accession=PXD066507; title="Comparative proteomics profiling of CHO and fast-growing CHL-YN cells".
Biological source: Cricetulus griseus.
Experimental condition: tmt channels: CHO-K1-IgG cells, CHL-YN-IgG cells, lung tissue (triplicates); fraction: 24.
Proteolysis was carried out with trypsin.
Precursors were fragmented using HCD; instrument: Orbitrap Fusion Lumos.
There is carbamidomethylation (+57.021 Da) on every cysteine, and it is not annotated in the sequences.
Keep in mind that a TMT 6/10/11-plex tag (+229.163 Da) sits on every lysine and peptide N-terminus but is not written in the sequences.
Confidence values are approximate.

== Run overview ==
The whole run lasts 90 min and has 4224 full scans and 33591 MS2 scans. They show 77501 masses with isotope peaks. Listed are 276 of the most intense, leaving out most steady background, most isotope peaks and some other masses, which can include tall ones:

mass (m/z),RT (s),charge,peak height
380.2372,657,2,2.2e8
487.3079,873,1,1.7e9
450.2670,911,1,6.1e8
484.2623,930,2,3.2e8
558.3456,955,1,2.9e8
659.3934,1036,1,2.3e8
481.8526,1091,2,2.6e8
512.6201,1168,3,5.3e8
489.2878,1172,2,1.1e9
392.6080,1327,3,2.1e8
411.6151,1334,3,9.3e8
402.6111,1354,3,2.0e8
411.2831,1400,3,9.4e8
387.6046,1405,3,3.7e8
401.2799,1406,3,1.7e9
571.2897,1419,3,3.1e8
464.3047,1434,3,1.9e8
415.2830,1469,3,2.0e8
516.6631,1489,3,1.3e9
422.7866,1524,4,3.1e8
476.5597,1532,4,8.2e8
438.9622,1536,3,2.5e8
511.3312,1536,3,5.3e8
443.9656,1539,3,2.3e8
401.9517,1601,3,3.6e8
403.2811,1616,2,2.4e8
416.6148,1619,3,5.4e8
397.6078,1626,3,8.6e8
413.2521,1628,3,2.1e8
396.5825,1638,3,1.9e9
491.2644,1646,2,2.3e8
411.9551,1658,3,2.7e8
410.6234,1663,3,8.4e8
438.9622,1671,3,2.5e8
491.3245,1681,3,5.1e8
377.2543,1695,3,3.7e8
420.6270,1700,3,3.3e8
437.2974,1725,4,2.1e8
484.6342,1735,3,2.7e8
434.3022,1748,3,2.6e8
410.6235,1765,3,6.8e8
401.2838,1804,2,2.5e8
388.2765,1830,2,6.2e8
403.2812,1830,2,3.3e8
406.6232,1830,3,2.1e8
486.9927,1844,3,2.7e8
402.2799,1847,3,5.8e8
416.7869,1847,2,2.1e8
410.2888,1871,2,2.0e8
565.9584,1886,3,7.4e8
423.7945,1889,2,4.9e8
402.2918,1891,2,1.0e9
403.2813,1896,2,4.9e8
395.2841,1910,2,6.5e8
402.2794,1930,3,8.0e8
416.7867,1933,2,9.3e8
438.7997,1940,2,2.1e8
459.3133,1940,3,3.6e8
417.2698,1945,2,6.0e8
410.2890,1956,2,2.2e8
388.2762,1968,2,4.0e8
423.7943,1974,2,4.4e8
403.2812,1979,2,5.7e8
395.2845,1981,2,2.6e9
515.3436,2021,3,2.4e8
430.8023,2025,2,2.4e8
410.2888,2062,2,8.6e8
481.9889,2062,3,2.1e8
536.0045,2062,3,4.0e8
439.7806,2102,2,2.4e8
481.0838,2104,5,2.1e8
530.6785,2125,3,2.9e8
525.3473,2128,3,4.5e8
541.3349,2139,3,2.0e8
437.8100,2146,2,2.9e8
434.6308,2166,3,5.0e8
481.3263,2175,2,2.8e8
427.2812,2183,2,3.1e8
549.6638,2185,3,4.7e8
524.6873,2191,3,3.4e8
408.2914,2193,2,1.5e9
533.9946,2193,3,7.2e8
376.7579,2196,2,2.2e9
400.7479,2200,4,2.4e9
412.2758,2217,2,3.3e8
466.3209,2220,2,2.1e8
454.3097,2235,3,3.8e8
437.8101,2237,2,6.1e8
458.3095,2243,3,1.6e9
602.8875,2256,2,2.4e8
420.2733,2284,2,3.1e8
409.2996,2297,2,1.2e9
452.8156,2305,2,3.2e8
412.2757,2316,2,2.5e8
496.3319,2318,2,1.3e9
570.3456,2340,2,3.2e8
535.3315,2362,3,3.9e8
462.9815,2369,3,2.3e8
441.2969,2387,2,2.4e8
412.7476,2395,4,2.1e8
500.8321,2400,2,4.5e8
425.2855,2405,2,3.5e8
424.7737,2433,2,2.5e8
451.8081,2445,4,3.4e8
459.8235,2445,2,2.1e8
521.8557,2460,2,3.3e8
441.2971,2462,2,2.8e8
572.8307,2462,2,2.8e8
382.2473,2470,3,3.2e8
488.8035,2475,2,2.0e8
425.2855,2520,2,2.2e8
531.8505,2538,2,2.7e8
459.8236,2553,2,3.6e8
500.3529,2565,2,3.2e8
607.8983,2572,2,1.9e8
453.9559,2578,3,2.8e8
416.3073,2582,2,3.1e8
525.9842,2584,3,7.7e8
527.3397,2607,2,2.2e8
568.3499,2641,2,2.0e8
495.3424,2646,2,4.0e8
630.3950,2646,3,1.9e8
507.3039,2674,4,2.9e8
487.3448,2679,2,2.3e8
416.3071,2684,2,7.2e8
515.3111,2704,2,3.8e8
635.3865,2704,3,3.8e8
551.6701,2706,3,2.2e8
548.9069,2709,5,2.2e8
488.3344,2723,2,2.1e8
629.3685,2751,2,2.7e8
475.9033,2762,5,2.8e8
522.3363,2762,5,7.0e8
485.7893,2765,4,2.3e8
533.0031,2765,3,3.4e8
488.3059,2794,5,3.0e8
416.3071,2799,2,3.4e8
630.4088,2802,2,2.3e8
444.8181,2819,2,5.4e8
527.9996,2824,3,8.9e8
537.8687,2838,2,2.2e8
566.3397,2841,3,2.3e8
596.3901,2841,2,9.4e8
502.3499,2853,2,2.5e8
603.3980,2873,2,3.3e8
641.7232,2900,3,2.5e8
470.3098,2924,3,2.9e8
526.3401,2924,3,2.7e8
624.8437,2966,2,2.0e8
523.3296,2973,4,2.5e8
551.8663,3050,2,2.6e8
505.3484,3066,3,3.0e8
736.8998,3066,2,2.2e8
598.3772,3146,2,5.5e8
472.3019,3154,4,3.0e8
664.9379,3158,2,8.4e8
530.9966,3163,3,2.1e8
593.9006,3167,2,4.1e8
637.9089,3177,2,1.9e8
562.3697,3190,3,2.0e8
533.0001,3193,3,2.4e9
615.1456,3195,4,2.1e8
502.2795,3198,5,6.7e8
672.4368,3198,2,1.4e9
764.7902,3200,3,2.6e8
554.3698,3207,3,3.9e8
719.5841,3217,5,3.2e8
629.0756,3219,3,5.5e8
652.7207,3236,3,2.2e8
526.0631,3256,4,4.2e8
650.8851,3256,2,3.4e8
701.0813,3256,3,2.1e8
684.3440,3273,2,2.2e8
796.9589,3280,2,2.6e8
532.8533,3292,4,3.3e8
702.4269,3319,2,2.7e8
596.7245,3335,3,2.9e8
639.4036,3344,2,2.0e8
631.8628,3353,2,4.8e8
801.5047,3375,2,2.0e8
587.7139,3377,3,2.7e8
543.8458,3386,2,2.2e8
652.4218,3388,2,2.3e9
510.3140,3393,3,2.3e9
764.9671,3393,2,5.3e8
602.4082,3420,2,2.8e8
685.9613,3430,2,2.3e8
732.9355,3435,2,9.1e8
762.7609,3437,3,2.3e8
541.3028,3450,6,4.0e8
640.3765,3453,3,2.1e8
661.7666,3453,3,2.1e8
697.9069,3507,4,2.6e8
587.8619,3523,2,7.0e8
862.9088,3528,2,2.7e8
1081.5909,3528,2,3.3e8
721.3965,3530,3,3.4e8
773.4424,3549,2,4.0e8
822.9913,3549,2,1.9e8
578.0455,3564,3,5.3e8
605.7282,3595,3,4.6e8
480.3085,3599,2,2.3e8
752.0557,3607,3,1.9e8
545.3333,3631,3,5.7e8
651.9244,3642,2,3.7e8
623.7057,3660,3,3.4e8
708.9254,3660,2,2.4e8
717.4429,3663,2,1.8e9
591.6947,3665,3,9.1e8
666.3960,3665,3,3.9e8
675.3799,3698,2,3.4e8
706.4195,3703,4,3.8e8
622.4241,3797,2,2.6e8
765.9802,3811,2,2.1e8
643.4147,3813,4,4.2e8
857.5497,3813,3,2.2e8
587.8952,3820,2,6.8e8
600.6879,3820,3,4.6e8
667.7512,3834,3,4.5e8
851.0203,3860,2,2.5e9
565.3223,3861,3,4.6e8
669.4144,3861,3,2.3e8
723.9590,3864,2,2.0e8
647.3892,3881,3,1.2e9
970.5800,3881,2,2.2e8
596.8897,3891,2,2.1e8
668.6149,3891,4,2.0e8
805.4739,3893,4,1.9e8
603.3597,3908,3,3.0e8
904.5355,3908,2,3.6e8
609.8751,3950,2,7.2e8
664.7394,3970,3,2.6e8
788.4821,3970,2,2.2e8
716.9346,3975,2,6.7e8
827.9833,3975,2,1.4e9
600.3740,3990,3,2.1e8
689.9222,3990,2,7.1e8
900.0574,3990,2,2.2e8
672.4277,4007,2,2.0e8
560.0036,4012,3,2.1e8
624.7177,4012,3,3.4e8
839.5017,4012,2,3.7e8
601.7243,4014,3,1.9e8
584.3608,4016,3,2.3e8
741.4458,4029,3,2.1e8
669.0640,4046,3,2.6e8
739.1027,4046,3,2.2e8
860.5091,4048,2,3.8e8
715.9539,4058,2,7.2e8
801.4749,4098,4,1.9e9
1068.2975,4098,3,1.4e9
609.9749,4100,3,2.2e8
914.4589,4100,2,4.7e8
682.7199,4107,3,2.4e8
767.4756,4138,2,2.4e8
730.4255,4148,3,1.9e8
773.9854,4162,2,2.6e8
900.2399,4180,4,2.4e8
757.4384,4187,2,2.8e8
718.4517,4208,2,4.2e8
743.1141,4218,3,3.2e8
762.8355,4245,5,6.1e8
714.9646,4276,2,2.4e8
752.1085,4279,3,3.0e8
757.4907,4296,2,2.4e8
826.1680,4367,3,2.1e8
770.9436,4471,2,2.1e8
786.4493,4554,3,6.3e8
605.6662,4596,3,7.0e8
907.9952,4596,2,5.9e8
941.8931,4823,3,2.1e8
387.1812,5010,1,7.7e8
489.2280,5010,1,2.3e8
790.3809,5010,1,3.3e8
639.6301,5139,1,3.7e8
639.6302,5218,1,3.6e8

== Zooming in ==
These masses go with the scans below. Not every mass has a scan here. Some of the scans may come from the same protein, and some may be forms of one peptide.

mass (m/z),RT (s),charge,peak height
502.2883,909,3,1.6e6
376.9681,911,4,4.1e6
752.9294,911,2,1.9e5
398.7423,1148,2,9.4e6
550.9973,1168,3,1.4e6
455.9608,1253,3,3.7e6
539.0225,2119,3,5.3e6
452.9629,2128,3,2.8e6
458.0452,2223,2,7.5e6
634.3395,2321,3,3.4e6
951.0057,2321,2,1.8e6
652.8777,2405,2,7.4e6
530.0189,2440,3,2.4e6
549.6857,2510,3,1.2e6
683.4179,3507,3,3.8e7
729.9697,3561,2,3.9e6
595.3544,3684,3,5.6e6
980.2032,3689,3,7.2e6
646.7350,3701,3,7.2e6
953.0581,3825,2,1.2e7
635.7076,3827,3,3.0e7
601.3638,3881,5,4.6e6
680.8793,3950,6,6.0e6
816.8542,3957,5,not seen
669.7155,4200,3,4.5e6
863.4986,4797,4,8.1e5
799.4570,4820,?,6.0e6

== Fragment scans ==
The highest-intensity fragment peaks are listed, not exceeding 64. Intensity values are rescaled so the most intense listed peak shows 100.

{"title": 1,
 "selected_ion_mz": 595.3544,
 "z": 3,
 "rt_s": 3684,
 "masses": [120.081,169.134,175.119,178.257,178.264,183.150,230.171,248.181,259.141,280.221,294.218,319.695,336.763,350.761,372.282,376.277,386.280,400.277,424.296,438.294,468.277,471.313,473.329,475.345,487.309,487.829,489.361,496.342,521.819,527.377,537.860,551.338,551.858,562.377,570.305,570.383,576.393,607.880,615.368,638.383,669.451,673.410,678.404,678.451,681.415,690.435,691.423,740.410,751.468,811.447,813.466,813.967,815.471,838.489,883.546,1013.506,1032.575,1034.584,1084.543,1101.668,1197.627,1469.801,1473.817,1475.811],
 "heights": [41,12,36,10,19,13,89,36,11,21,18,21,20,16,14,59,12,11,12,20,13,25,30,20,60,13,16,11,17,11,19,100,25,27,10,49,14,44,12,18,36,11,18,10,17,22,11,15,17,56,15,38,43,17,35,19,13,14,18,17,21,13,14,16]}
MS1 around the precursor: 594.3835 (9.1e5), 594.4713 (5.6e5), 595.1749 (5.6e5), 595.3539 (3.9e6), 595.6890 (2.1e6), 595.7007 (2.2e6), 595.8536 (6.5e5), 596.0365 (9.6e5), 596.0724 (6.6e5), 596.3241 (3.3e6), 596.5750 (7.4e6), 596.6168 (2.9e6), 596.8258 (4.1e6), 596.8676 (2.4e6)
Top hit: KLASDAGIFFTR, very high, 99%
Source protein: Endophilin-B2 (Sh3glb2, A0A8C2MPT0)
Fragment ions: y1 at 175.12 | y4 at 570.31 | y6 at 740.41 | y7 at 811.45 | y9 at 1013.51 | y10 at 1084.54 | y11 at 1197.63 | b1^2 at 294.22 | b2^2 at 350.76 | b3^2 at 386.28 | b5^2 at 487.31 | b7 at 1101.67 | b7^2 at 551.34 | b8^2 at 607.88 | b9^2 at 681.42 | y2-NH3 at 259.14 | imm(F) at 120.08 | whole tag at 230.17
Likely also present: THLGLPVFNTVK (3+, m/z 595.37): y1 at 376.28 | b2 at 468.28 | y2 at 475.35 | y3 at 576.39 | b4 at 638.38 | y4 at 690.44 | b5 at 751.47

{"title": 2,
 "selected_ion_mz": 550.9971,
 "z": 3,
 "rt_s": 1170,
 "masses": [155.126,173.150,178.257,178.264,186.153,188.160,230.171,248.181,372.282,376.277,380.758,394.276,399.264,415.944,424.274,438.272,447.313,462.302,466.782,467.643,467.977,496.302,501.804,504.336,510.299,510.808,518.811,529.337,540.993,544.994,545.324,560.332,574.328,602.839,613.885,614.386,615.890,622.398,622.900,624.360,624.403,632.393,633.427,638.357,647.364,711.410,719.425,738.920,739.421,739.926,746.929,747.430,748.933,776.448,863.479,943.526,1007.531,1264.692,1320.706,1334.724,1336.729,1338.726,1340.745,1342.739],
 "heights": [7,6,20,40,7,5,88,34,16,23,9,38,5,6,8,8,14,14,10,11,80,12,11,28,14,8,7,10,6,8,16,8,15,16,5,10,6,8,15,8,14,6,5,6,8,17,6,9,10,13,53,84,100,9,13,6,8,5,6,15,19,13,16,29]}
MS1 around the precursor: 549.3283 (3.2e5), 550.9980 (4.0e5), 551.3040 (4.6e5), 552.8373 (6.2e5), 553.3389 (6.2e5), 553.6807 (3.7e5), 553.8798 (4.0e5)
Top hit: GKGSSGSQGAK, very high, 99%
Source protein: Treacle protein isoform X2 (Tcof1, A0A9J7GTW8)
Fragment ions: y1 at 376.28 | y2 at 447.31 | y3 at 504.34 | y4 at 632.39 | y5 at 719.43 | y6 at 776.45 | y7 at 863.48 | y9 at 1007.53 | b5^2 at 438.27 | b6^2 at 466.78 | b7^2 at 510.30 | b8^2 at 574.33 | b9^2 at 602.84 | b10^2 at 638.36 | y4-H2O at 614.39 | prec-H2O^3 at 544.99 | prec-NH3^3 at 545.32 | whole tag at 230.17

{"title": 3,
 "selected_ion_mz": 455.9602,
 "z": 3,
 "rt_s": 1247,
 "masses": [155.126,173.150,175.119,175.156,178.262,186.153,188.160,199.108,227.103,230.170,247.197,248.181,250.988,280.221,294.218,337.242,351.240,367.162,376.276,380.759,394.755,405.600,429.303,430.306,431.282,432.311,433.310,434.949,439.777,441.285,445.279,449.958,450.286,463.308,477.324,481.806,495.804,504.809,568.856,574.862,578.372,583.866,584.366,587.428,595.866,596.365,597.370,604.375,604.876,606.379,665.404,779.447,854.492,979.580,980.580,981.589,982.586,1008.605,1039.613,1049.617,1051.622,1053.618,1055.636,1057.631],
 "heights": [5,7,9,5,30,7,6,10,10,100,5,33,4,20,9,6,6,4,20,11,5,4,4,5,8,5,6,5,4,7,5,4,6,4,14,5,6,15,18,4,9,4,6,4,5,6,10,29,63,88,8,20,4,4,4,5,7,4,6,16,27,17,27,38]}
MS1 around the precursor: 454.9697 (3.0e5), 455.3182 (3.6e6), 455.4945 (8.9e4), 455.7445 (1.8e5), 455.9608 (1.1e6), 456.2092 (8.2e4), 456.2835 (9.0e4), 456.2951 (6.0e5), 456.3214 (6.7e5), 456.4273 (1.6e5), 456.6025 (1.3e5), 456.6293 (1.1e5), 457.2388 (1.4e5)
Top hit: unidentified

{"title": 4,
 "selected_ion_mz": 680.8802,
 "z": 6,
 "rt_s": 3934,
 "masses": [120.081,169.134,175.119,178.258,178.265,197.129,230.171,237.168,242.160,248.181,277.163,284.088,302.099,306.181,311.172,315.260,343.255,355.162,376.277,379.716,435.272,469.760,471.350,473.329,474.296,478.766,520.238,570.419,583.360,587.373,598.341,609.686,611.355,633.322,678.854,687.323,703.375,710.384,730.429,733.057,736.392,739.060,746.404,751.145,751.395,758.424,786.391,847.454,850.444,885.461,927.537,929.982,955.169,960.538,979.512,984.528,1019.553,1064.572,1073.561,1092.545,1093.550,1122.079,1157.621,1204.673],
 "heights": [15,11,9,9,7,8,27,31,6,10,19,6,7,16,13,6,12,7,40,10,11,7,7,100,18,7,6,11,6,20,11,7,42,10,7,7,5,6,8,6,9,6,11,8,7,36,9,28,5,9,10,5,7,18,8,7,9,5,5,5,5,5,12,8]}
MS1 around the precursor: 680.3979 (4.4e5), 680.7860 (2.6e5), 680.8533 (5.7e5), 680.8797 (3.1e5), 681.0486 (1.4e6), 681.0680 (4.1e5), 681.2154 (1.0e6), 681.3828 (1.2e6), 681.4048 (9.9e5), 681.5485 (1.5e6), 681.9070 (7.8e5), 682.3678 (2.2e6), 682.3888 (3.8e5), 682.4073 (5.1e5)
Top hit: IMHFPTWVDLKGEDSVPDTVHHVVVPVNPK, very high, 99%
Source protein: ATP-dependent RNA helicase (Ddx1, A0A8C2M6G7)
Fragment ions: y1 at 376.28 | y2 at 473.33 | y2^2 at 237.17 | y3 at 587.37 | b1 at 343.26 | b2 at 474.30 | b3 at 611.36 | b3^2 at 306.18 | b4 at 758.42 | b4^2 at 379.72 | b6^2 at 478.77 | b9^2 at 678.85 | b11^3 at 609.69 | b14^2 at 1064.57 | b15^3 at 739.06 | b16^2 at 1157.62 | b21^3 at 955.17 | b6-H2O^2 at 469.76 | a1 at 315.26 | a3 at 583.36 | a4 at 730.43 | VP-CO internal at 169.13 | VP internal at 197.13 | GED-H2O internal at 284.09 | GED internal at 302.10 | PVN internal at 311.17 | HVVV internal at 435.27 | LK internal at 471.35 | PDTVHH internal at 687.32 | imm(F) at 120.08 | whole tag at 230.17

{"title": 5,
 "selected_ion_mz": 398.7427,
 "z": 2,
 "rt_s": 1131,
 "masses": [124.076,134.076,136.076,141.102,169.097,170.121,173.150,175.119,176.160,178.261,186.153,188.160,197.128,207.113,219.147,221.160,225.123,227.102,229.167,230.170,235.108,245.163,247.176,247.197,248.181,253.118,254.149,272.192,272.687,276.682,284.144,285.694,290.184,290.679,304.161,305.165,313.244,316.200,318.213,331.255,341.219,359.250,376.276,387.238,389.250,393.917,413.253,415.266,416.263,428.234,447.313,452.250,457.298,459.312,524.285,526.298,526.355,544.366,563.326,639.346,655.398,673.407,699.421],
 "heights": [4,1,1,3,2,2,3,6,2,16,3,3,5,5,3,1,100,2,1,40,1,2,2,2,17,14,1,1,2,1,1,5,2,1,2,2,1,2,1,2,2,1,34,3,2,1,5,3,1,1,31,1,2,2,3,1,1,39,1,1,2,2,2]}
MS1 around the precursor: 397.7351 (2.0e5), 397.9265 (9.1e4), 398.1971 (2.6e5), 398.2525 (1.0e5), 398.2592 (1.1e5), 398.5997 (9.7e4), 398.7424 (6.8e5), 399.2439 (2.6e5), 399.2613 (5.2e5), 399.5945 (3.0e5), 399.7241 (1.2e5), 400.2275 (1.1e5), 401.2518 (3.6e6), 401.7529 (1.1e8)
Top hit: unknown

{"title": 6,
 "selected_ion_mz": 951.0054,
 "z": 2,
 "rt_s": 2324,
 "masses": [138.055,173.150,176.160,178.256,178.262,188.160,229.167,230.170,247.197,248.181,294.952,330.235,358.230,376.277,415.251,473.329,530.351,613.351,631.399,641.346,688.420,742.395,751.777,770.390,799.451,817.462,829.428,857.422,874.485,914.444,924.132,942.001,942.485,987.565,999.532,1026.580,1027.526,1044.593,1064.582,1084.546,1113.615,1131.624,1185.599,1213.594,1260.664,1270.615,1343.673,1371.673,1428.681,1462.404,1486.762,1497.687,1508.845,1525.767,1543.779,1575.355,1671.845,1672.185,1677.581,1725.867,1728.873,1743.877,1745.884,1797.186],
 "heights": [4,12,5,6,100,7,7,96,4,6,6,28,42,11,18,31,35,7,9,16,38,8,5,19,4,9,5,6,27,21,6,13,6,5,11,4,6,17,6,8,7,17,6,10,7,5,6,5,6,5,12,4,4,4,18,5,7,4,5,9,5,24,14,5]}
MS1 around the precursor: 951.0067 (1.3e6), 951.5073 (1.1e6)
Top hit: QGPEESGLGEGTGPK, very high, 99%
Source protein: Unconventional myosin-XVIIIa (Myo18a, A0A9J7H4R5)
Fragment ions: y1 at 376.28 | y2 at 473.33 | y3 at 530.35 | y4 at 631.40 | y5 at 688.42 | y6 at 817.46 | y7 at 874.49 | y8 at 987.57 | y9 at 1044.59 | y10 at 1131.62 | y11 at 1260.66 | y13 at 1486.76 | y14 at 1543.78 | b1 at 358.23 | b2 at 415.25 | b4 at 641.35 | b5 at 770.39 | b6 at 857.42 | b7 at 914.44 | b8 at 1027.53 | b9 at 1084.55 | b10 at 1213.59 | b11 at 1270.62 | b12 at 1371.67 | b13 at 1428.68 | y6-H2O at 799.45 | y9-H2O at 1026.58 | y10-H2O at 1113.62 | y14-H2O at 1525.77 | a1 at 330.24 | a4 at 613.35 | a5 at 742.40 | a6 at 829.43 | a8 at 999.53 | a10 at 1185.60 | a12 at 1343.67 | prec-H2O^2 at 942.00 | prec-NH3^2 at 942.49 | whole tag at 230.17

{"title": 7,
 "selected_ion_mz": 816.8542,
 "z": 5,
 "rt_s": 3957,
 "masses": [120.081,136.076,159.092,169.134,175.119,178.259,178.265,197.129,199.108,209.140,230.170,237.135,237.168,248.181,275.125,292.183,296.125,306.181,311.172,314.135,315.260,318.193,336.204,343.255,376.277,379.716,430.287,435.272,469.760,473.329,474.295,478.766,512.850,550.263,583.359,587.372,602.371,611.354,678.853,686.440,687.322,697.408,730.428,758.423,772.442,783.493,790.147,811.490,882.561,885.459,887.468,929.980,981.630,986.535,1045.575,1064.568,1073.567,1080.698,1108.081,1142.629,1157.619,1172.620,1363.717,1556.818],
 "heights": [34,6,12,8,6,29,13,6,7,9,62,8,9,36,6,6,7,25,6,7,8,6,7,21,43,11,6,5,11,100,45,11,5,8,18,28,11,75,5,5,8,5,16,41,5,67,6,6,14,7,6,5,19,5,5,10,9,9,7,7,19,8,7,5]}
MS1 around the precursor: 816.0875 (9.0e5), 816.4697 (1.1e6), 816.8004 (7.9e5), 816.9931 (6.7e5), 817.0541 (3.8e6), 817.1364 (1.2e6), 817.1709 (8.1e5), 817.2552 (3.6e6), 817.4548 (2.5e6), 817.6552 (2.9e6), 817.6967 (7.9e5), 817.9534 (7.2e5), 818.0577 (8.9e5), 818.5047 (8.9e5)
The same neutral mass as scan 4, in a different charge state and at about the same time. Shared peaks include scan 4's b6^2, b9^2, b14^2, b16^2, y1, y2, y2^2 and y3.
Top hit: IMHFPTWVDLKGEDSVPDTVHHVVVPVNPK, very high, 99%
Source protein: ATP-dependent RNA helicase (Ddx1, A0A8C2M6G7)
Fragment ions: y1 at 376.28 | y2 at 473.33 | y2^2 at 237.17 | y3 at 587.37 | y4 at 686.44 | y5 at 783.49 | y6 at 882.56 | y7 at 981.63 | y8 at 1080.70 | b1 at 343.26 | b2 at 474.30 | b3 at 611.35 | b3^2 at 306.18 | b4 at 758.42 | b4^2 at 379.72 | b6^2 at 478.77 | b9^2 at 678.85 | b14^2 at 1064.57 | b15^2 at 1108.08 | b16^2 at 1157.62 | b20^2 at 1363.72 | b6-H2O^2 at 469.76 | a1 at 315.26 | a3 at 583.36 | a4 at 730.43 | VP-CO internal at 169.13 | VP internal at 197.13 | PT internal at 199.11 | VH-CO internal at 209.14 | VH internal at 237.14 | HH internal at 275.13 | PDT-H2O internal at 296.13 | PVN internal at 311.17 | PDT internal at 314.14 | HVV internal at 336.20 | HVVV internal at 435.27 | PDTVH internal at 550.26 | PDTVHH internal at 687.32 | imm(F) at 120.08 | imm(W) at 159.09 | whole tag at 230.17

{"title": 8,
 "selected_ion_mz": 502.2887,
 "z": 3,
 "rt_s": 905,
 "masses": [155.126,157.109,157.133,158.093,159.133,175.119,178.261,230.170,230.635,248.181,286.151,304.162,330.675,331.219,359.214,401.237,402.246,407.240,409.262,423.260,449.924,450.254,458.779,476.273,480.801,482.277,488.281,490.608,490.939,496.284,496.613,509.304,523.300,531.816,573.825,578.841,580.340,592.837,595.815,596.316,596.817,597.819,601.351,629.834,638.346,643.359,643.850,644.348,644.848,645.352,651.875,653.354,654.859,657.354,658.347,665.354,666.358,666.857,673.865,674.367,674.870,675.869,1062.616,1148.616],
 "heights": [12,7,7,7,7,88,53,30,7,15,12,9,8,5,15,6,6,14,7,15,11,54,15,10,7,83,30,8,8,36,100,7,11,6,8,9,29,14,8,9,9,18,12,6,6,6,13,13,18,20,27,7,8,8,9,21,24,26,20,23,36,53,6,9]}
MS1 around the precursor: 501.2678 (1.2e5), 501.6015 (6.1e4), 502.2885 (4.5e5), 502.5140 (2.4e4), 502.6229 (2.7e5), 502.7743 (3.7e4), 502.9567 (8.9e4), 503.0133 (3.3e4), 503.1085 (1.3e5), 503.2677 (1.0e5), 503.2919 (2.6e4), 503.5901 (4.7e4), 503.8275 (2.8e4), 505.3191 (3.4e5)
Top hit: EKEAERER, very high, 98%
Source protein: Apoptotic chromatin condensation inducer in the nucleus (I79_013410, G3HRE2)
Fragment ions: y1 at 175.12 | y2 at 304.16 | y3^2 at 230.64 | y5^2 at 330.68 | y7^2 at 573.83 | b1 at 359.21 | b3^2 at 423.26 | b4^2 at 458.78 | b5^2 at 523.30 | b6^2 at 601.35 | y1-H2O at 157.11 | y1-NH3 at 158.09 | y2-H2O at 286.15 | b6-NH3^2 at 592.84 | b7-NH3^2 at 657.35 | a1 at 331.22 | prec-H2O^3 at 496.28 | prec-NH3^3 at 496.61 | whole tag at 230.17

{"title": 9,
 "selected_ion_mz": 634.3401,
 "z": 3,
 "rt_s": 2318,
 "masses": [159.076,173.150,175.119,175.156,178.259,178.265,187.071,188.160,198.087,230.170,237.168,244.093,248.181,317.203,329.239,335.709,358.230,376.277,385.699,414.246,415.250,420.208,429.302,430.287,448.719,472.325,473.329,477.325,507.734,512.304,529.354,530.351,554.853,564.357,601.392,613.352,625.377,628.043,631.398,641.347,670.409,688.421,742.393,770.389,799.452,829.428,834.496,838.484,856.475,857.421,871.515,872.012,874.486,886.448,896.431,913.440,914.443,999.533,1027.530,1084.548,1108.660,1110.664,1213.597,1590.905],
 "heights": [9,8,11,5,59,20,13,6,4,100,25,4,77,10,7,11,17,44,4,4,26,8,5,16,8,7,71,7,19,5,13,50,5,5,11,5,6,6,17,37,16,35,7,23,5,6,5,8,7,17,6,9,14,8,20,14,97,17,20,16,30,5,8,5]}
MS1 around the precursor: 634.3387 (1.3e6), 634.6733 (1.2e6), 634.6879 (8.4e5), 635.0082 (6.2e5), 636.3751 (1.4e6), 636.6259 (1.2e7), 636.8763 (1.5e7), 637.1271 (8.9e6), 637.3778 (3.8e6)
Same neutral mass as scan 6, at another charge and at about the same time. The peaks in common include that scan's b9, b10, y1, y2, y3, y4, y5 and y7.
Top hit: QGPEESGLGEGTGPK, very high, 99%
Source protein: Unconventional myosin-XVIIIa (Myo18a, A0A9J7H4R5)
Fragment ions: y1 at 376.28 | y2 at 473.33 | y2^2 at 237.17 | y3 at 530.35 | y4 at 631.40 | y5 at 688.42 | y7 at 874.49 | b1 at 358.23 | b2 at 415.25 | b3 at 512.30 | b4 at 641.35 | b5 at 770.39 | b6 at 857.42 | b7 at 914.44 | b8 at 1027.53 | b9 at 1084.55 | b10 at 1213.60 | y5-H2O at 670.41 | y5-H2O^2 at 335.71 | y6-H2O at 799.45 | y7-H2O at 856.48 | b7-H2O at 896.43 | a4 at 613.35 | a5 at 742.39 | a6 at 829.43 | a7 at 886.45 | a8 at 999.53 | GT internal at 159.08 | GE internal at 187.07 | GEG internal at 244.09 | whole tag at 230.17

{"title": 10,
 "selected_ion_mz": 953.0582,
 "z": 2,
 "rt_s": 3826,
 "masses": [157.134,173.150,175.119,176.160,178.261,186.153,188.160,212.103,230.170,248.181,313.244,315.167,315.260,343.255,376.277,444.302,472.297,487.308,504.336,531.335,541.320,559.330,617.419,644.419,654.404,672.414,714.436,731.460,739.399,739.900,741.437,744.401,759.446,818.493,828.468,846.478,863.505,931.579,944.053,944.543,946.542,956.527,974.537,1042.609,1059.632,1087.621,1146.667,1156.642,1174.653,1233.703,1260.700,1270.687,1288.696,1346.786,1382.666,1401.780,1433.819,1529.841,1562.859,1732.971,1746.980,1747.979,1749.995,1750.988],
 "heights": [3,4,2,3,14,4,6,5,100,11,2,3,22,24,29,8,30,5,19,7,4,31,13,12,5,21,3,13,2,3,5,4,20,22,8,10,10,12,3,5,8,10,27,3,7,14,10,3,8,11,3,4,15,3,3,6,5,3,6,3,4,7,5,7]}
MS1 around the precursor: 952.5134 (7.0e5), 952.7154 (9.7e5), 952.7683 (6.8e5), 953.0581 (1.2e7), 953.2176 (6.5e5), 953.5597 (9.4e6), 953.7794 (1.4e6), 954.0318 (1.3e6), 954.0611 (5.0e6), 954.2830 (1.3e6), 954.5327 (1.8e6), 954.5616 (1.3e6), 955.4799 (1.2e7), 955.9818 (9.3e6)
Top hit: IESLSSQLSNLQK, very high, 99%
Source protein: Lamin-B1 (Lmnb1, A0A8C2QNY5)
Fragment ions: y1 at 376.28 | y2 at 504.34 | y3 at 617.42 | y4 at 731.46 | y5 at 818.49 | y6 at 931.58 | y7 at 1059.63 | y8 at 1146.67 | y9 at 1233.70 | y10 at 1346.79 | y11 at 1433.82 | y12 at 1562.86 | b1 at 343.26 | b2 at 472.30 | b3 at 559.33 | b4 at 672.41 | b5 at 759.45 | b6 at 846.48 | b7 at 974.54 | b8 at 1087.62 | b9 at 1174.65 | b10 at 1288.70 | b11 at 1401.78 | b12 at 1529.84 | y2-NH3 at 487.31 | y4-NH3 at 714.44 | y7-NH3 at 1042.61 | b3-H2O at 541.32 | b4-H2O at 654.40 | b5-H2O at 741.44 | b6-H2O at 828.47 | b7-H2O at 956.53 | b9-H2O at 1156.64 | b10-H2O at 1270.69 | a1 at 315.26 | a2 at 444.30 | a3 at 531.34 | a4 at 644.42 | a7 at 946.54 | a10 at 1260.70 | prec-H2O^2 at 944.05 | prec-NH3^2 at 944.54 | LSN internal at 315.17 | whole tag at 230.17

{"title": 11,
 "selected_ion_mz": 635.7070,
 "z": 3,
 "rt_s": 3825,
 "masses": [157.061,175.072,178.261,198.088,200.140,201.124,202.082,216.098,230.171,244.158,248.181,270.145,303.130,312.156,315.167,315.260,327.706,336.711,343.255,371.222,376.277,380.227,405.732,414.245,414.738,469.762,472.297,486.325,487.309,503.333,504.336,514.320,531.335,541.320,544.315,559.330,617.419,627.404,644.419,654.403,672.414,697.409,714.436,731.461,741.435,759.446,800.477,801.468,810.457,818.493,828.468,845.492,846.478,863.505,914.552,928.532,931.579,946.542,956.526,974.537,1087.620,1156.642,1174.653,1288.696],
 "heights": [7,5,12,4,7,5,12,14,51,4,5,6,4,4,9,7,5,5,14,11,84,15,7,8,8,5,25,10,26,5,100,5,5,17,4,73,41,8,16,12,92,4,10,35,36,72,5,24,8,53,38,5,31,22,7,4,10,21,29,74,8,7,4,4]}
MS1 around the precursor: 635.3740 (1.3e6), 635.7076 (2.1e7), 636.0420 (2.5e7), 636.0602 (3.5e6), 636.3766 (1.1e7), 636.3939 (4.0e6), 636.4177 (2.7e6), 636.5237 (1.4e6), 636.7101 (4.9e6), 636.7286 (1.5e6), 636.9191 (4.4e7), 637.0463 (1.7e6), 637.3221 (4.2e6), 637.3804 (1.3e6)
The same neutral mass as scan 10, in a different charge state and at about the same time. The peaks in common include that scan's b9, b10, y1, y2, y3, y4, y5 and y6.
Top hit: IESLSSQLSNLQK, very high, 99%
Source protein: Lamin-B1 (Lmnb1, A0A8C2QNY5)
Fragment ions: y1 at 376.28 | y2 at 504.34 | y3 at 617.42 | y4 at 731.46 | y5 at 818.49 | y6 at 931.58 | b1 at 343.26 | b2 at 472.30 | b3 at 559.33 | b4 at 672.41 | b5 at 759.45 | b6 at 846.48 | b7 at 974.54 | b8 at 1087.62 | b9 at 1174.65 | b10 at 1288.70 | y2-H2O at 486.33 | y2-NH3 at 487.31 | y2-NH3^2 at 244.16 | y4-NH3 at 714.44 | y5-H2O at 800.48 | y5-NH3 at 801.47 | y6-NH3 at 914.55 | b3-H2O at 541.32 | b4-H2O at 654.40 | b5-H2O at 741.44 | b6-H2O at 828.47 | b7-H2O at 956.53 | b9-H2O at 1156.64 | a1 at 315.26 | a3 at 531.34 | a4 at 644.42 | a7 at 946.54 | SS-H2O internal at 157.06 | SS internal at 175.07 | SQ-H2O internal at 198.09 | SL internal at 201.12 | SN internal at 202.08 | SQ internal at 216.10 | SSQ internal at 303.13 | LSN internal at 315.17 | whole tag at 230.17

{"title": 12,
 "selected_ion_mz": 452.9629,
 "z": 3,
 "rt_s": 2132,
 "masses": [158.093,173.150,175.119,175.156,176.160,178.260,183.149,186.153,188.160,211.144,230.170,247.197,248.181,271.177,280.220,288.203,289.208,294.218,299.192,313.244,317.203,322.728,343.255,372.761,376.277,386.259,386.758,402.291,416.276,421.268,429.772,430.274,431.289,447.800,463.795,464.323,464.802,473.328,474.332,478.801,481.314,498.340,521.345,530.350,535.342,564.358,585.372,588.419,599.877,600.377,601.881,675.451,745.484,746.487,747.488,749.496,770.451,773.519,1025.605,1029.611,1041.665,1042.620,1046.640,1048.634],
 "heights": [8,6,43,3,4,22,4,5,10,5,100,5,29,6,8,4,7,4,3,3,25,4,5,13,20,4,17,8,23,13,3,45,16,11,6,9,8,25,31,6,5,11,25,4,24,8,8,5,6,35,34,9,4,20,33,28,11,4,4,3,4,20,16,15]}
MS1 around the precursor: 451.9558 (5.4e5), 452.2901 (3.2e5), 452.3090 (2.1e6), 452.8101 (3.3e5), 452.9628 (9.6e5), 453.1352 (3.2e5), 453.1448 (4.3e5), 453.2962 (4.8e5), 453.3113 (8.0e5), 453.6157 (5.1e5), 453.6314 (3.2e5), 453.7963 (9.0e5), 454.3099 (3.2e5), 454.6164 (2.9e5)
Top hit: KGQSPLLR, very high, 99%
Source protein: Unconventional myosin-XVIIIa (Myo18a, A0A9J7H4R5)
Fragment ions: y1 at 175.12 | y2 at 288.20 | y4 at 498.34 | y5 at 585.37 | y7 at 770.45 | b1^2 at 294.22 | b2^2 at 322.73 | b3^2 at 386.76 | b4^2 at 430.27 | b5^2 at 478.80 | b6^2 at 535.34 | y1-NH3 at 158.09 | y2-NH3 at 271.18 | y4-NH3 at 481.31 | b4-H2O^2 at 421.27 | whole tag at 230.17

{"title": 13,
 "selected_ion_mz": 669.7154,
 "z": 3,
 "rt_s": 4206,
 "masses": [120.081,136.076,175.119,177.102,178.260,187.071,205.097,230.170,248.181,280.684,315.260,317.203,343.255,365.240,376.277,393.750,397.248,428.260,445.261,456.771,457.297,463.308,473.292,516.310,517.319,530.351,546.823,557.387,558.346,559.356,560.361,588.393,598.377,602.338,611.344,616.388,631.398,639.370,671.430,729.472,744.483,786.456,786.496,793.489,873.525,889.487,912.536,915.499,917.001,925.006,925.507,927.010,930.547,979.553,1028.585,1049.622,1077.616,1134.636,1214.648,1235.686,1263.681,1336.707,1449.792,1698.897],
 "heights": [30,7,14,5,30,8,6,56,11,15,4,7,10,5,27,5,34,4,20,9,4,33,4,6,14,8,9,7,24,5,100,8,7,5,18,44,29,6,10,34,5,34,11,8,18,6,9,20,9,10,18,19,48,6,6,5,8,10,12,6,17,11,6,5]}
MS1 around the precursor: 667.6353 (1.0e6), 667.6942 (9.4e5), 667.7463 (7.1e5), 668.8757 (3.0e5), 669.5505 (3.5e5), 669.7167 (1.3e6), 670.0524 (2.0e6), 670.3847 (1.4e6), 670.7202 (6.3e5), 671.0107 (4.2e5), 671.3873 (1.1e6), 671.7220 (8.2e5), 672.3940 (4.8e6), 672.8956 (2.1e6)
Top hit: SQLIDELADKFNR, very high, 99%
Source protein: Cohesin subunit SA (Stag2, A0A8C2LM79)
Fragment ions: y1 at 175.12 | y4 at 793.49 | y4^2 at 397.25 | y6 at 979.55 | y7^2 at 546.82 | y8^2 at 611.34 | y9 at 1336.71 | y10 at 1449.79 | b1 at 317.20 | b2 at 445.26 | b3 at 558.35 | b4 at 671.43 | b5 at 786.46 | b6 at 915.50 | b7 at 1028.59 | b9 at 1214.65 | y8-H2O^2 at 602.34 | a3 at 530.35 | imm(F) at 120.08 | whole tag at 230.17
Likely also present: LSSVLGSGFGELAPSK (3+, m/z 669.72): y1 at 376.28 | y2 at 463.31 | b3 at 517.32 | y3 at 560.36 | b4 at 616.39 | y4 at 631.40 | b5 at 729.47 | y5 at 744.48 | b6 at 786.50 | b7 at 873.53 | b8 at 930.55 | b9 at 1077.62 | b10 at 1134.64 | b11 at 1263.68

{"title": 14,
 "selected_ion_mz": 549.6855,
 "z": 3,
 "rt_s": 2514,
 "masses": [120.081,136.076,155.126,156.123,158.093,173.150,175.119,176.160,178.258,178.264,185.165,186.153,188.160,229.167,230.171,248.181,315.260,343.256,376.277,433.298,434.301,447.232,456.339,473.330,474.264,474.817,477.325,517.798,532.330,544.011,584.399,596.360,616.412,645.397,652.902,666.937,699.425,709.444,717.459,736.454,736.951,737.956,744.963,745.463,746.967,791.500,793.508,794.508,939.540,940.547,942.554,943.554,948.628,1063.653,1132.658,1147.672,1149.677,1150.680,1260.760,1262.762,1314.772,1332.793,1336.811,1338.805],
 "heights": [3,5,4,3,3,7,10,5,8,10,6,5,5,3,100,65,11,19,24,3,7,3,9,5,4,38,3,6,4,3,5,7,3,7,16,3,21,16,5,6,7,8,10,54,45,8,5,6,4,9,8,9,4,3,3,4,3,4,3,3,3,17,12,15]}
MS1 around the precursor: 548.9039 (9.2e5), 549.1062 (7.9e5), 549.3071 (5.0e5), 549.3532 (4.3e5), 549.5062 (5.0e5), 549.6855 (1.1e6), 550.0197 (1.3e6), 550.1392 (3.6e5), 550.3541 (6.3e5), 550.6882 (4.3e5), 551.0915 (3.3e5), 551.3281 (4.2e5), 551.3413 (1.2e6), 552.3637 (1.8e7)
Top hit: LLQDSQKK, very high, 99%
Source protein: Unconventional myosin-XVIIIa (Myo18a, A0A9J7H4R5)
Fragment ions: y1 at 376.28 | y4 at 948.63 | y4^2 at 474.82 | y5 at 1063.65 | y5^2 at 532.33 | y6^2 at 596.36 | y7^2 at 652.90 | b1 at 343.26 | b2 at 456.34 | b3 at 584.40 | b4 at 699.43 | a1 at 315.26 | prec-NH3^3 at 544.01 | whole tag at 230.17

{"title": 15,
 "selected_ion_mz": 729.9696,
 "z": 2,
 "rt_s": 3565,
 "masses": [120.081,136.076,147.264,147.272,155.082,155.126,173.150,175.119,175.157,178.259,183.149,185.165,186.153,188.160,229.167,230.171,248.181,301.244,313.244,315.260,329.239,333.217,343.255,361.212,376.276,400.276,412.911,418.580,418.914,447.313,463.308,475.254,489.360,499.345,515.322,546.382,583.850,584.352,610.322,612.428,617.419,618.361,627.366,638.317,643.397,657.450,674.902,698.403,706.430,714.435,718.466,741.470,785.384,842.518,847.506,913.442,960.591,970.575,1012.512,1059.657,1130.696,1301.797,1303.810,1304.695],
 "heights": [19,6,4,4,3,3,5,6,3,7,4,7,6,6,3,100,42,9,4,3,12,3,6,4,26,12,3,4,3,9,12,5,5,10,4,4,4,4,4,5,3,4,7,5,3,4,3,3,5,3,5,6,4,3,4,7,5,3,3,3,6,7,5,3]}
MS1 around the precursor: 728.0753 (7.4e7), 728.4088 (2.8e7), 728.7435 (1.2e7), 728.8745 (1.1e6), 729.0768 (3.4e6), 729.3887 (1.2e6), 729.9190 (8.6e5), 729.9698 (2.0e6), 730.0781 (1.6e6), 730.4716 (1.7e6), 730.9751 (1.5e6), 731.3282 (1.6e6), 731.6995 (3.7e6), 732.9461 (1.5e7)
Top hit: VAVLETQLK, very high, 99%
Source protein: KN motif and ankyrin repeat domain-containing protein 2 (Kank2, A0A8C2MPA3)
Fragment ions: y1 at 376.28 | y2 at 489.36 | y3 at 617.42 | y4 at 718.47 | y5 at 847.51 | y6 at 960.59 | y7 at 1059.66 | y8 at 1130.70 | b1 at 329.24 | b2 at 400.28 | b3 at 499.35 | b4 at 612.43 | b5 at 741.47 | b6 at 842.52 | b7 at 970.58 | a1 at 301.24 | whole tag at 230.17

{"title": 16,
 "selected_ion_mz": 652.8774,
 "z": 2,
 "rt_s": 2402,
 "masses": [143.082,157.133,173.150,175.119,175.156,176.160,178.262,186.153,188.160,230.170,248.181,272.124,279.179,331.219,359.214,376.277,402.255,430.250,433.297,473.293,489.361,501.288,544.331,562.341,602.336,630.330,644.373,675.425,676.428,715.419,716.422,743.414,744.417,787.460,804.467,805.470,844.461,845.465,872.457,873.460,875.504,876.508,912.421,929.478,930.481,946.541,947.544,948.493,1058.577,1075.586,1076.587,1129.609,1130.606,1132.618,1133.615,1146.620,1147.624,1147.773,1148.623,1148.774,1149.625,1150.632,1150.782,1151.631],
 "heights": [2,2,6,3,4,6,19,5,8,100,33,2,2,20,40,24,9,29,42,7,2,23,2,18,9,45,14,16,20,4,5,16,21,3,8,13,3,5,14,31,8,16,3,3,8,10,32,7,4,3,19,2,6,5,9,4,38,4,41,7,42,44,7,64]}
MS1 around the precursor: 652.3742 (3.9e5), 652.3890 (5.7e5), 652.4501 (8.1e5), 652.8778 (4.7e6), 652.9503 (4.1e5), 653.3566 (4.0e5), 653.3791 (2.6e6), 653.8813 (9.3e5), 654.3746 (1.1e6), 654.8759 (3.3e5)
Top hit: EAAELEGK, very high, 99%
Source protein: Apoptotic chromatin condensation inducer in the nucleus (I79_013410, G3HRE2)
Fragment ions: y1 at 376.28 | y2 at 433.30 | y3 at 562.34 | y4 at 675.43 | y5 at 804.47 | y6 at 875.50 | y7 at 946.54 | b1 at 359.21 | b2 at 430.25 | b3 at 501.29 | b4 at 630.33 | b5 at 743.41 | b6 at 872.46 | b7 at 929.48 | y3-H2O at 544.33 | a1 at 331.22 | a2 at 402.26 | a3 at 473.29 | a4 at 602.34 | a5 at 715.42 | a6 at 844.46 | AAE internal at 272.12 | whole tag at 230.17

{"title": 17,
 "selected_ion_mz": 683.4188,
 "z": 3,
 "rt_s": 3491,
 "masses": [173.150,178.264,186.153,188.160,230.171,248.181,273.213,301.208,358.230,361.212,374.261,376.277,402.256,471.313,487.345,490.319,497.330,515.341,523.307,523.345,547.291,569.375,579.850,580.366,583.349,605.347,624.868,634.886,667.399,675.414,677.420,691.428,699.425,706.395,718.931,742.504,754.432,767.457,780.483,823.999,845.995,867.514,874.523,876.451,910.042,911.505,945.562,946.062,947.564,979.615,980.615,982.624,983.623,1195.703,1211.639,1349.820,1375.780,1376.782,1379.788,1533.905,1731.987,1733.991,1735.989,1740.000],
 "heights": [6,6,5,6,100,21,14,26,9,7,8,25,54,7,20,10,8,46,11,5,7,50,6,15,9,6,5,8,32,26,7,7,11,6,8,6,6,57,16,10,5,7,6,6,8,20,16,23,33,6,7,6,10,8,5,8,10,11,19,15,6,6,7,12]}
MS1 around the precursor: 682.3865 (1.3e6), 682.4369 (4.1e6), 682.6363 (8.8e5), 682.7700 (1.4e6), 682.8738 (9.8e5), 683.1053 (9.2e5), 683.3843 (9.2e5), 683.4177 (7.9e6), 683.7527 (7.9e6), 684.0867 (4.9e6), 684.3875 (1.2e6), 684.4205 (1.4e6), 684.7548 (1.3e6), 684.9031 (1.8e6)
Top hit: ATLPSPDKLSGFK, very high, 99%
Source protein: Ubiquitin-like modifier-activating enzyme 1 (Uba1, G3IBG3)
Fragment ions: y1 at 376.28 | y2 at 523.35 | y3 at 580.37 | y4 at 667.40 | y5 at 780.48 | y6^2 at 569.38 | y8 at 1349.82 | y8^2 at 675.41 | y9^2 at 718.93 | y10 at 1533.91 | y10^2 at 767.46 | y11^2 at 824.00 | y12^2 at 874.52 | y12^3 at 583.35 | b1 at 301.21 | b2 at 402.26 | b3 at 515.34 | b5 at 699.43 | b7 at 911.51 | b8^2 at 634.89 | b9^2 at 691.43 | b3-H2O at 497.33 | a1 at 273.21 | a2 at 374.26 | a3 at 487.35 | prec-H2O^3 at 677.42 | PSPDK internal at 754.43 | PSPDKL internal at 867.51 | whole tag at 230.17

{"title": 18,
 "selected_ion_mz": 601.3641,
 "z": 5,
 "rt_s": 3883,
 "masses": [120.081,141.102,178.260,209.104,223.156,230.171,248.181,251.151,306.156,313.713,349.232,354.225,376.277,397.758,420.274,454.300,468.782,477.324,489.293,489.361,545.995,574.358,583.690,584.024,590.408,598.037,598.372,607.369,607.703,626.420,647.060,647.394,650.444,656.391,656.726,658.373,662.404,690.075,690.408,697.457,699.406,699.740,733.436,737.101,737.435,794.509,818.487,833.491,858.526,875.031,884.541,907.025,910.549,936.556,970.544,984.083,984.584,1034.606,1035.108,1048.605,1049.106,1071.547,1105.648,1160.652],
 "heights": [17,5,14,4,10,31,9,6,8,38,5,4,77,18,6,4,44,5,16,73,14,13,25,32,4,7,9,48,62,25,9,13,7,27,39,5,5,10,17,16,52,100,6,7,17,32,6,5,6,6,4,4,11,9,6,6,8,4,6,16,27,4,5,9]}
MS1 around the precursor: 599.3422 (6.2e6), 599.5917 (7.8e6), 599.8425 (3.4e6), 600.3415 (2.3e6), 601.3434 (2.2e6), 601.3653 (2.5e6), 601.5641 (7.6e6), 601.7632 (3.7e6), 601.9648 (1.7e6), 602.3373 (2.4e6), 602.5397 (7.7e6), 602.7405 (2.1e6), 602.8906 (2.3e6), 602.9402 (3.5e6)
Top hit: FSKN(deam)GKDLGLAFEIPAHIK, very high, 98%
Source protein: ATP-dependent RNA helicase (Ddx1, A0A8C2M6G7)
Fragment ions: y1 at 376.28 | y2 at 489.36 | y3 at 626.42 | y3^2 at 313.71 | y4 at 697.46 | y4^2 at 349.23 | y5 at 794.51 | y5^2 at 397.76 | y6^2 at 454.30 | b4 at 936.56 | b4^2 at 468.78 | b7^2 at 733.44 | b7^3 at 489.29 | b9^2 at 818.49 | b9^3 at 546.00 | b10^2 at 875.03 | b10^3 at 583.69 | b11^2 at 910.55 | b11^3 at 607.37 | b12^2 at 984.08 | b12^3 at 656.39 | b13^2 at 1048.61 | b13^3 at 699.41 | b14^3 at 737.10 | AH internal at 209.10 | HI-CO internal at 223.16 | HI internal at 251.15 | PAH internal at 306.16 | imm(F) at 120.08 | whole tag at 230.17 | b10^3 M+1 at 584.02 | b11^3 M+1 at 607.70 | b12^3 M+1 at 656.73 | b13^3 M+1 at 699.74 | b14^3 M+1 at 737.44 | b12^2 M+1 at 984.58 | b13^2 M+1 at 1049.11

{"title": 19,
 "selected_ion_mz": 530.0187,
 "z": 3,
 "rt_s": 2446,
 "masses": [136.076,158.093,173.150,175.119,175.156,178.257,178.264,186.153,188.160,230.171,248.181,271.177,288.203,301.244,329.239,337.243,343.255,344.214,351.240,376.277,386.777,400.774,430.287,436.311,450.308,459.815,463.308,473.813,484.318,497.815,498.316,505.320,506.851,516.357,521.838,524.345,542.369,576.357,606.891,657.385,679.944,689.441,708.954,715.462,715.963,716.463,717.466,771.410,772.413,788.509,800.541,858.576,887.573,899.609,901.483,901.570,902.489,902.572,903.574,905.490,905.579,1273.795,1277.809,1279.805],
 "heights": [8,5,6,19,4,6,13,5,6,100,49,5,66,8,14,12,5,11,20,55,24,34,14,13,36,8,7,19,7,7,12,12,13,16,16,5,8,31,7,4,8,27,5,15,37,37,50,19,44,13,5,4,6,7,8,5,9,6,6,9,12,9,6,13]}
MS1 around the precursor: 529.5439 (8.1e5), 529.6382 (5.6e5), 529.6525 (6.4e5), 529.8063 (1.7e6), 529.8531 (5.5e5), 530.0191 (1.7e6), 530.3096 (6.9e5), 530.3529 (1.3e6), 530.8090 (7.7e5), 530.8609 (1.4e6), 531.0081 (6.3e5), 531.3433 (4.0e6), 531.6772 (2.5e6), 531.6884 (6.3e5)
Top hit: NKVVIAEK, very high, 99%
Source protein: Nucleosome assembly protein 1-like 4 (Nap1l4, A0A8C2MEZ2)
Fragment ions: y1 at 376.28 | y2 at 505.32 | y3 at 576.36 | y4 at 689.44 | y5 at 788.51 | y6 at 887.57 | b1 at 344.21 | b2^2 at 351.24 | b3 at 800.54 | b3^2 at 400.77 | b4 at 899.61 | b4^2 at 450.31 | b5^2 at 506.85 | b6^2 at 542.37 | b7^2 at 606.89 | prec-NH3^3 at 524.35 | whole tag at 230.17

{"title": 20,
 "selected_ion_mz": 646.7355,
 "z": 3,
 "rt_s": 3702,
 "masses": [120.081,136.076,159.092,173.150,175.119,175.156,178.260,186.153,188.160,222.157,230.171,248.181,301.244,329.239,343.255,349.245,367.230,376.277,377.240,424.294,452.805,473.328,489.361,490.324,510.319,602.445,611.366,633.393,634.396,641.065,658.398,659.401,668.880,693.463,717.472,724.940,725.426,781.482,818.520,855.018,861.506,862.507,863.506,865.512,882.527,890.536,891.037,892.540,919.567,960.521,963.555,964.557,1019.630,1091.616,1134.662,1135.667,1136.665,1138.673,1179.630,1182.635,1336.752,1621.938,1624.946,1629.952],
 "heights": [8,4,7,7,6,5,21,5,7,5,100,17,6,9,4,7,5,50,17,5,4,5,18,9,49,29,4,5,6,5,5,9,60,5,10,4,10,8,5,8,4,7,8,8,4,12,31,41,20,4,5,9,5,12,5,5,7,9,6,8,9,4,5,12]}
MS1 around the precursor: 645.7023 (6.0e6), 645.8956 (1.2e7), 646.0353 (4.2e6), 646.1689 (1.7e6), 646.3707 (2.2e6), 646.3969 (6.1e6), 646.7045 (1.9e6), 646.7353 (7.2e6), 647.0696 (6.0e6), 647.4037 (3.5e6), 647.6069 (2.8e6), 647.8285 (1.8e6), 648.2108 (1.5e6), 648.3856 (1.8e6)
Top hit: FLKGDTTDLLK, very high, 99%
Source protein: Centromere/kinetochore protein zw10 homolog (Zw10, G3ILM5)
Fragment ions: y1 at 376.28 | y2 at 489.36 | y3 at 602.45 | y4 at 717.47 | y5 at 818.52 | y6 at 919.57 | y8 at 1091.62 | y9^2 at 724.94 | y10^2 at 781.48 | b1 at 377.24 | b2 at 490.32 | b3^2 at 424.29 | b4^2 at 452.81 | b5 at 1019.63 | b5^2 at 510.32 | b7^2 at 611.37 | b8 at 1336.75 | b8^2 at 668.88 | b9^2 at 725.43 | a1 at 349.25 | prec-NH3^3 at 641.07 | imm(F) at 120.08 | whole tag at 230.17

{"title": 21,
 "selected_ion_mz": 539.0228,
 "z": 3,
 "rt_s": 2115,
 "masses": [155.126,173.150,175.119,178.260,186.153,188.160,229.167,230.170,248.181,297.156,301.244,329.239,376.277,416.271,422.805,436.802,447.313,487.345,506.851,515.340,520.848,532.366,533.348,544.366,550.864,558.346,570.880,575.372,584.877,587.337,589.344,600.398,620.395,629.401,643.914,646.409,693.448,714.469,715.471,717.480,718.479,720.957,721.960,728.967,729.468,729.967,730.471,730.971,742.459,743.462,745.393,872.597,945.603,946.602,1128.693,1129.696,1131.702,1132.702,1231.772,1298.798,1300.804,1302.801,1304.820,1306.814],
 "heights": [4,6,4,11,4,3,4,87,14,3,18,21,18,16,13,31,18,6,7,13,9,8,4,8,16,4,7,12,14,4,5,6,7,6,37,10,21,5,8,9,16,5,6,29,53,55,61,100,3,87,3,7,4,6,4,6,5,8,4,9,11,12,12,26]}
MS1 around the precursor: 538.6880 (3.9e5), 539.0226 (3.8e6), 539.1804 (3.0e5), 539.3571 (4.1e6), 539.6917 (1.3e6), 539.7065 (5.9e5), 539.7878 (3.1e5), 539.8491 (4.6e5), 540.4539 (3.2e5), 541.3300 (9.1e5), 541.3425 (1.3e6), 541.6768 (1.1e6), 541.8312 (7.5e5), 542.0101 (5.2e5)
Top hit: VSVKPAQAK, very high, 99%
Source protein: Treacle protein isoform X2 (Tcof1, A0A9J7GTW8)
Fragment ions: y1 at 376.28 | y2 at 447.31 | y3 at 575.37 | y4 at 646.41 | y5 at 743.46 | y6^2 at 550.86 | y7^2 at 600.40 | y8^2 at 643.91 | b1 at 329.24 | b2 at 416.27 | b3 at 515.34 | b4 at 872.60 | b4^2 at 436.80 | b6^2 at 520.85 | b7^2 at 584.88 | b8^2 at 620.40 | y3-NH3 at 558.35 | a1 at 301.24 | a3 at 487.35 | prec-NH3^3 at 533.35 | PAQ internal at 297.16 | SVK internal at 544.37 | whole tag at 230.17

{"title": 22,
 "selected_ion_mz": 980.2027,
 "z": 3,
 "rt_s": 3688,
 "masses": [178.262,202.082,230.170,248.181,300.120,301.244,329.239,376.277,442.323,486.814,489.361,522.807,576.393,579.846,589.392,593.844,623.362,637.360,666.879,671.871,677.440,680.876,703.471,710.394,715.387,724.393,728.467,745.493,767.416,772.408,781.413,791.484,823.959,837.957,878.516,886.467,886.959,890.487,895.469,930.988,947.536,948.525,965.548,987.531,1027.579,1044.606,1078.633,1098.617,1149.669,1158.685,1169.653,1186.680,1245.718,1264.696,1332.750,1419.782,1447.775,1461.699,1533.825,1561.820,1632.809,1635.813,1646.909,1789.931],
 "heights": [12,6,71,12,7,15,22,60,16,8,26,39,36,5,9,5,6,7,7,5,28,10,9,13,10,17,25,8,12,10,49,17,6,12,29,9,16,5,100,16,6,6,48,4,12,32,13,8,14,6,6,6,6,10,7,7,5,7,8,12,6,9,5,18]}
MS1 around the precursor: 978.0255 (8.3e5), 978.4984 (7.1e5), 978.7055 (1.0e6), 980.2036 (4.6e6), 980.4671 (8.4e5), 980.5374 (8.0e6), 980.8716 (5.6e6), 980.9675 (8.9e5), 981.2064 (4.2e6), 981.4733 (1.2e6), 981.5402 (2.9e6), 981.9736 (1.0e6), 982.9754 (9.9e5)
Top hit: VLFRPSDAASSSNLDALSSNTSLK, very high, 99%
Source protein: Protein DDX26B-like protein (H671_xg20257, A0A061HYH5)
Fragment ions: y1 at 376.28 | y2 at 489.36 | y3 at 576.39 | y4 at 677.44 | y5 at 791.48 | y6 at 878.52 | y7 at 965.55 | y8 at 1078.63 | y9 at 1149.67 | y10 at 1264.70 | b1 at 329.24 | b2 at 442.32 | b3 at 589.39 | b4 at 745.49 | b7 at 1044.61 | b7^2 at 522.81 | b9 at 1186.68 | b9^2 at 593.84 | b10^2 at 637.36 | b11^2 at 680.88 | b12 at 1447.78 | b12^2 at 724.39 | b13 at 1561.82 | b13^2 at 781.41 | b14^2 at 837.96 | b15 at 1789.93 | b15^2 at 895.47 | b16^2 at 930.99 | b17^2 at 987.53 | y7-H2O at 947.54 | y7-NH3 at 948.53 | b4-NH3 at 728.47 | b7-NH3 at 1027.58 | b8-NH3 at 1098.62 | b9-NH3 at 1169.65 | b11-H2O^2 at 671.87 | b12-H2O^2 at 715.39 | b13-H2O^2 at 772.41 | b15-H2O^2 at 886.47 | b15-NH3^2 at 886.96 | a1 at 301.24 | a9 at 1158.69 | a12 at 1419.78 | a13 at 1533.83 | SN internal at 202.08 | PSD internal at 300.12 | whole tag at 230.17

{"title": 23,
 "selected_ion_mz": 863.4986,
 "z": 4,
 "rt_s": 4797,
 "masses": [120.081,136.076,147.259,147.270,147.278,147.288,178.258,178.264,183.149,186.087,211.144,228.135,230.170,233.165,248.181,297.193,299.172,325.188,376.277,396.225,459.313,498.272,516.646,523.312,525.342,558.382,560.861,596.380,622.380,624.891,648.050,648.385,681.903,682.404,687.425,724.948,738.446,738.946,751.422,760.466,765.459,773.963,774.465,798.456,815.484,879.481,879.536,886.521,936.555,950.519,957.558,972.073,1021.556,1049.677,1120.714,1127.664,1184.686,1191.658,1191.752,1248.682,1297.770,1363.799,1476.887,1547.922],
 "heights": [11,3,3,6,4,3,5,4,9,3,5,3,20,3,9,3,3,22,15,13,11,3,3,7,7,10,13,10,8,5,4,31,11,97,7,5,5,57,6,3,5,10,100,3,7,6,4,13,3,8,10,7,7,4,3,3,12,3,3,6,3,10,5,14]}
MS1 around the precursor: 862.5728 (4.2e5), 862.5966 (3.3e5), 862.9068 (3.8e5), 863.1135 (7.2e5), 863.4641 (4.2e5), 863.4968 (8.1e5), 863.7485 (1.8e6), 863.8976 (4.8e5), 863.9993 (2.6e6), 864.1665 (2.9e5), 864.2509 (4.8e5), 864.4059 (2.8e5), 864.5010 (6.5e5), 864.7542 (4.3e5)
Top hit: KLSYVAAGDLAPINAFIGGLAAQEVM(ox)K, very high, 99%
Source protein: Ubiquitin-like modifier-activating enzyme 1 (Uba1, G3IBG3)
Fragment ions: y1 at 376.28 | y2 at 523.31 | y3 at 622.38 | y4 at 751.42 | y5 at 879.48 | y6 at 950.52 | y7 at 1021.56 | y9 at 1191.66 | y10 at 1248.68 | b5 at 1049.68 | b5^2 at 525.34 | b6 at 1120.71 | b6^2 at 560.86 | b7 at 1191.75 | b7^2 at 596.38 | b8^2 at 624.89 | b9 at 1363.80 | b9^2 at 682.40 | b10 at 1476.89 | b10^2 at 738.95 | b11 at 1547.92 | b11^2 at 774.47 | b13^2 at 879.54 | b14^2 at 936.56 | b15^2 at 972.07 | y2-CH4SO at 459.31 | y3-CH4SO at 558.38 | y4-CH4SO at 687.43 | y5-CH4SO at 815.48 | y6-CH4SO at 886.52 | y7-CH4SO at 957.56 | y9-CH4SO at 1127.66 | y10-CH4SO at 1184.69 | y11-CH4SO at 1297.77 | b11-H2O^2 at 765.46 | PI-CO internal at 183.15 | NA internal at 186.09 | PI internal at 211.14 | IN internal at 228.14 | INA internal at 299.17 | PIN internal at 325.19 | APIN internal at 396.23 | imm(F) at 120.08 | imm(Y) at 136.08 | whole tag at 230.17

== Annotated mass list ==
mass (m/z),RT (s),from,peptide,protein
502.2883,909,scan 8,EKEAERER,Apoptotic chromatin condensation inducer in the nucleus (G3HRE2)
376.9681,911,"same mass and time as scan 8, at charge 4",EKEAERER,Apoptotic chromatin condensation inducer in the nucleus (G3HRE2)
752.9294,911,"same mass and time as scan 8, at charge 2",EKEAERER,Apoptotic chromatin condensation inducer in the nucleus (G3HRE2)
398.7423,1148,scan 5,not assigned,-
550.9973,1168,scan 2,GKGSSGSQGAK,Tcof1
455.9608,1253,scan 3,not assigned,-
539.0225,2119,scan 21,VSVKPAQAK,Tcof1
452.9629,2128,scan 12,KGQSPLLR,Myo18a
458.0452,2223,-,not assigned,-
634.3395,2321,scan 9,QGPEESGLGEGTGPK,Myo18a
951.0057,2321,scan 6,QGPEESGLGEGTGPK,Myo18a
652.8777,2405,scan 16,EAAELEGK,Apoptotic chromatin condensation inducer in the nucleus (G3HRE2)
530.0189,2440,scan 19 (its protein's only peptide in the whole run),NKVVIAEK,Nap1l4 (rests on one peptide)
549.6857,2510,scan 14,LLQDSQKK,Myo18a
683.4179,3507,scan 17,ATLPSPDKLSGFK,Uba1
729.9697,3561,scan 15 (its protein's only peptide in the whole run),VAVLETQLK,Kank2 (rests on one peptide)
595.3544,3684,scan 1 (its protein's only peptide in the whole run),KLASDAGIFFTR,Sh3glb2 (rests on one peptide)
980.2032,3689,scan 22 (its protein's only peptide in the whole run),VLFRPSDAASSSNLDALSSNTSLK,Protein DDX26B-like protein (A0A061HYH5) (rests on one peptide)
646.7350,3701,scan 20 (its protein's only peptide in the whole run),FLKGDTTDLLK,Zw10 (rests on one peptide)
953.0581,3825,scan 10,IESLSSQLSNLQK,Lmnb1
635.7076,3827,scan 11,IESLSSQLSNLQK,Lmnb1
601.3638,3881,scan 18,FSKN(deam)GKDLGLAFEIPAHIK,Ddx1
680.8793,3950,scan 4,IMHFPTWVDLKGEDSVPDTVHHVVVPVNPK,Ddx1
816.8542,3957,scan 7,IMHFPTWVDLKGEDSVPDTVHHVVVPVNPK,Ddx1
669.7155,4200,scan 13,SQLIDELADKFNR,Stag2
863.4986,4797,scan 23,KLSYVAAGDLAPINAFIGGLAAQEVM(ox)K,Uba1
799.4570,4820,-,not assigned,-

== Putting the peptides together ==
- Scans 2 and 21: 2 peptides of Treacle protein isoform X2 (Tcof1, A0A9J7GTW8). These scans cover residues 217-225 and 1251-1261 of its 1348 residues.
- Scans 4, 7 and 18: 2 peptides of ATP-dependent RNA helicase (Ddx1, A0A8C2M6G7). These scans cover residues 205-223 and 422-451 of its 740 residues.
- Scans 6, 9, 12 and 14: 3 peptides of Unconventional myosin-XVIIIa (Myo18a, A0A9J7H4R5). These scans cover residues 779-793, 961-968 and 1009-1016 of its 2488 residues.
- Scans 8 and 16: 2 peptides of Apoptotic chromatin condensation inducer in the nucleus (I79_013410, G3HRE2). These scans cover residues 114-121 and 1155-1162 of its 1230 residues.
- Scans 17 and 23: 2 peptides of Ubiquitin-like modifier-activating enzyme 1 (Uba1, G3IBG3). These scans cover residues 385-411 and 831-843 of its 1058 residues.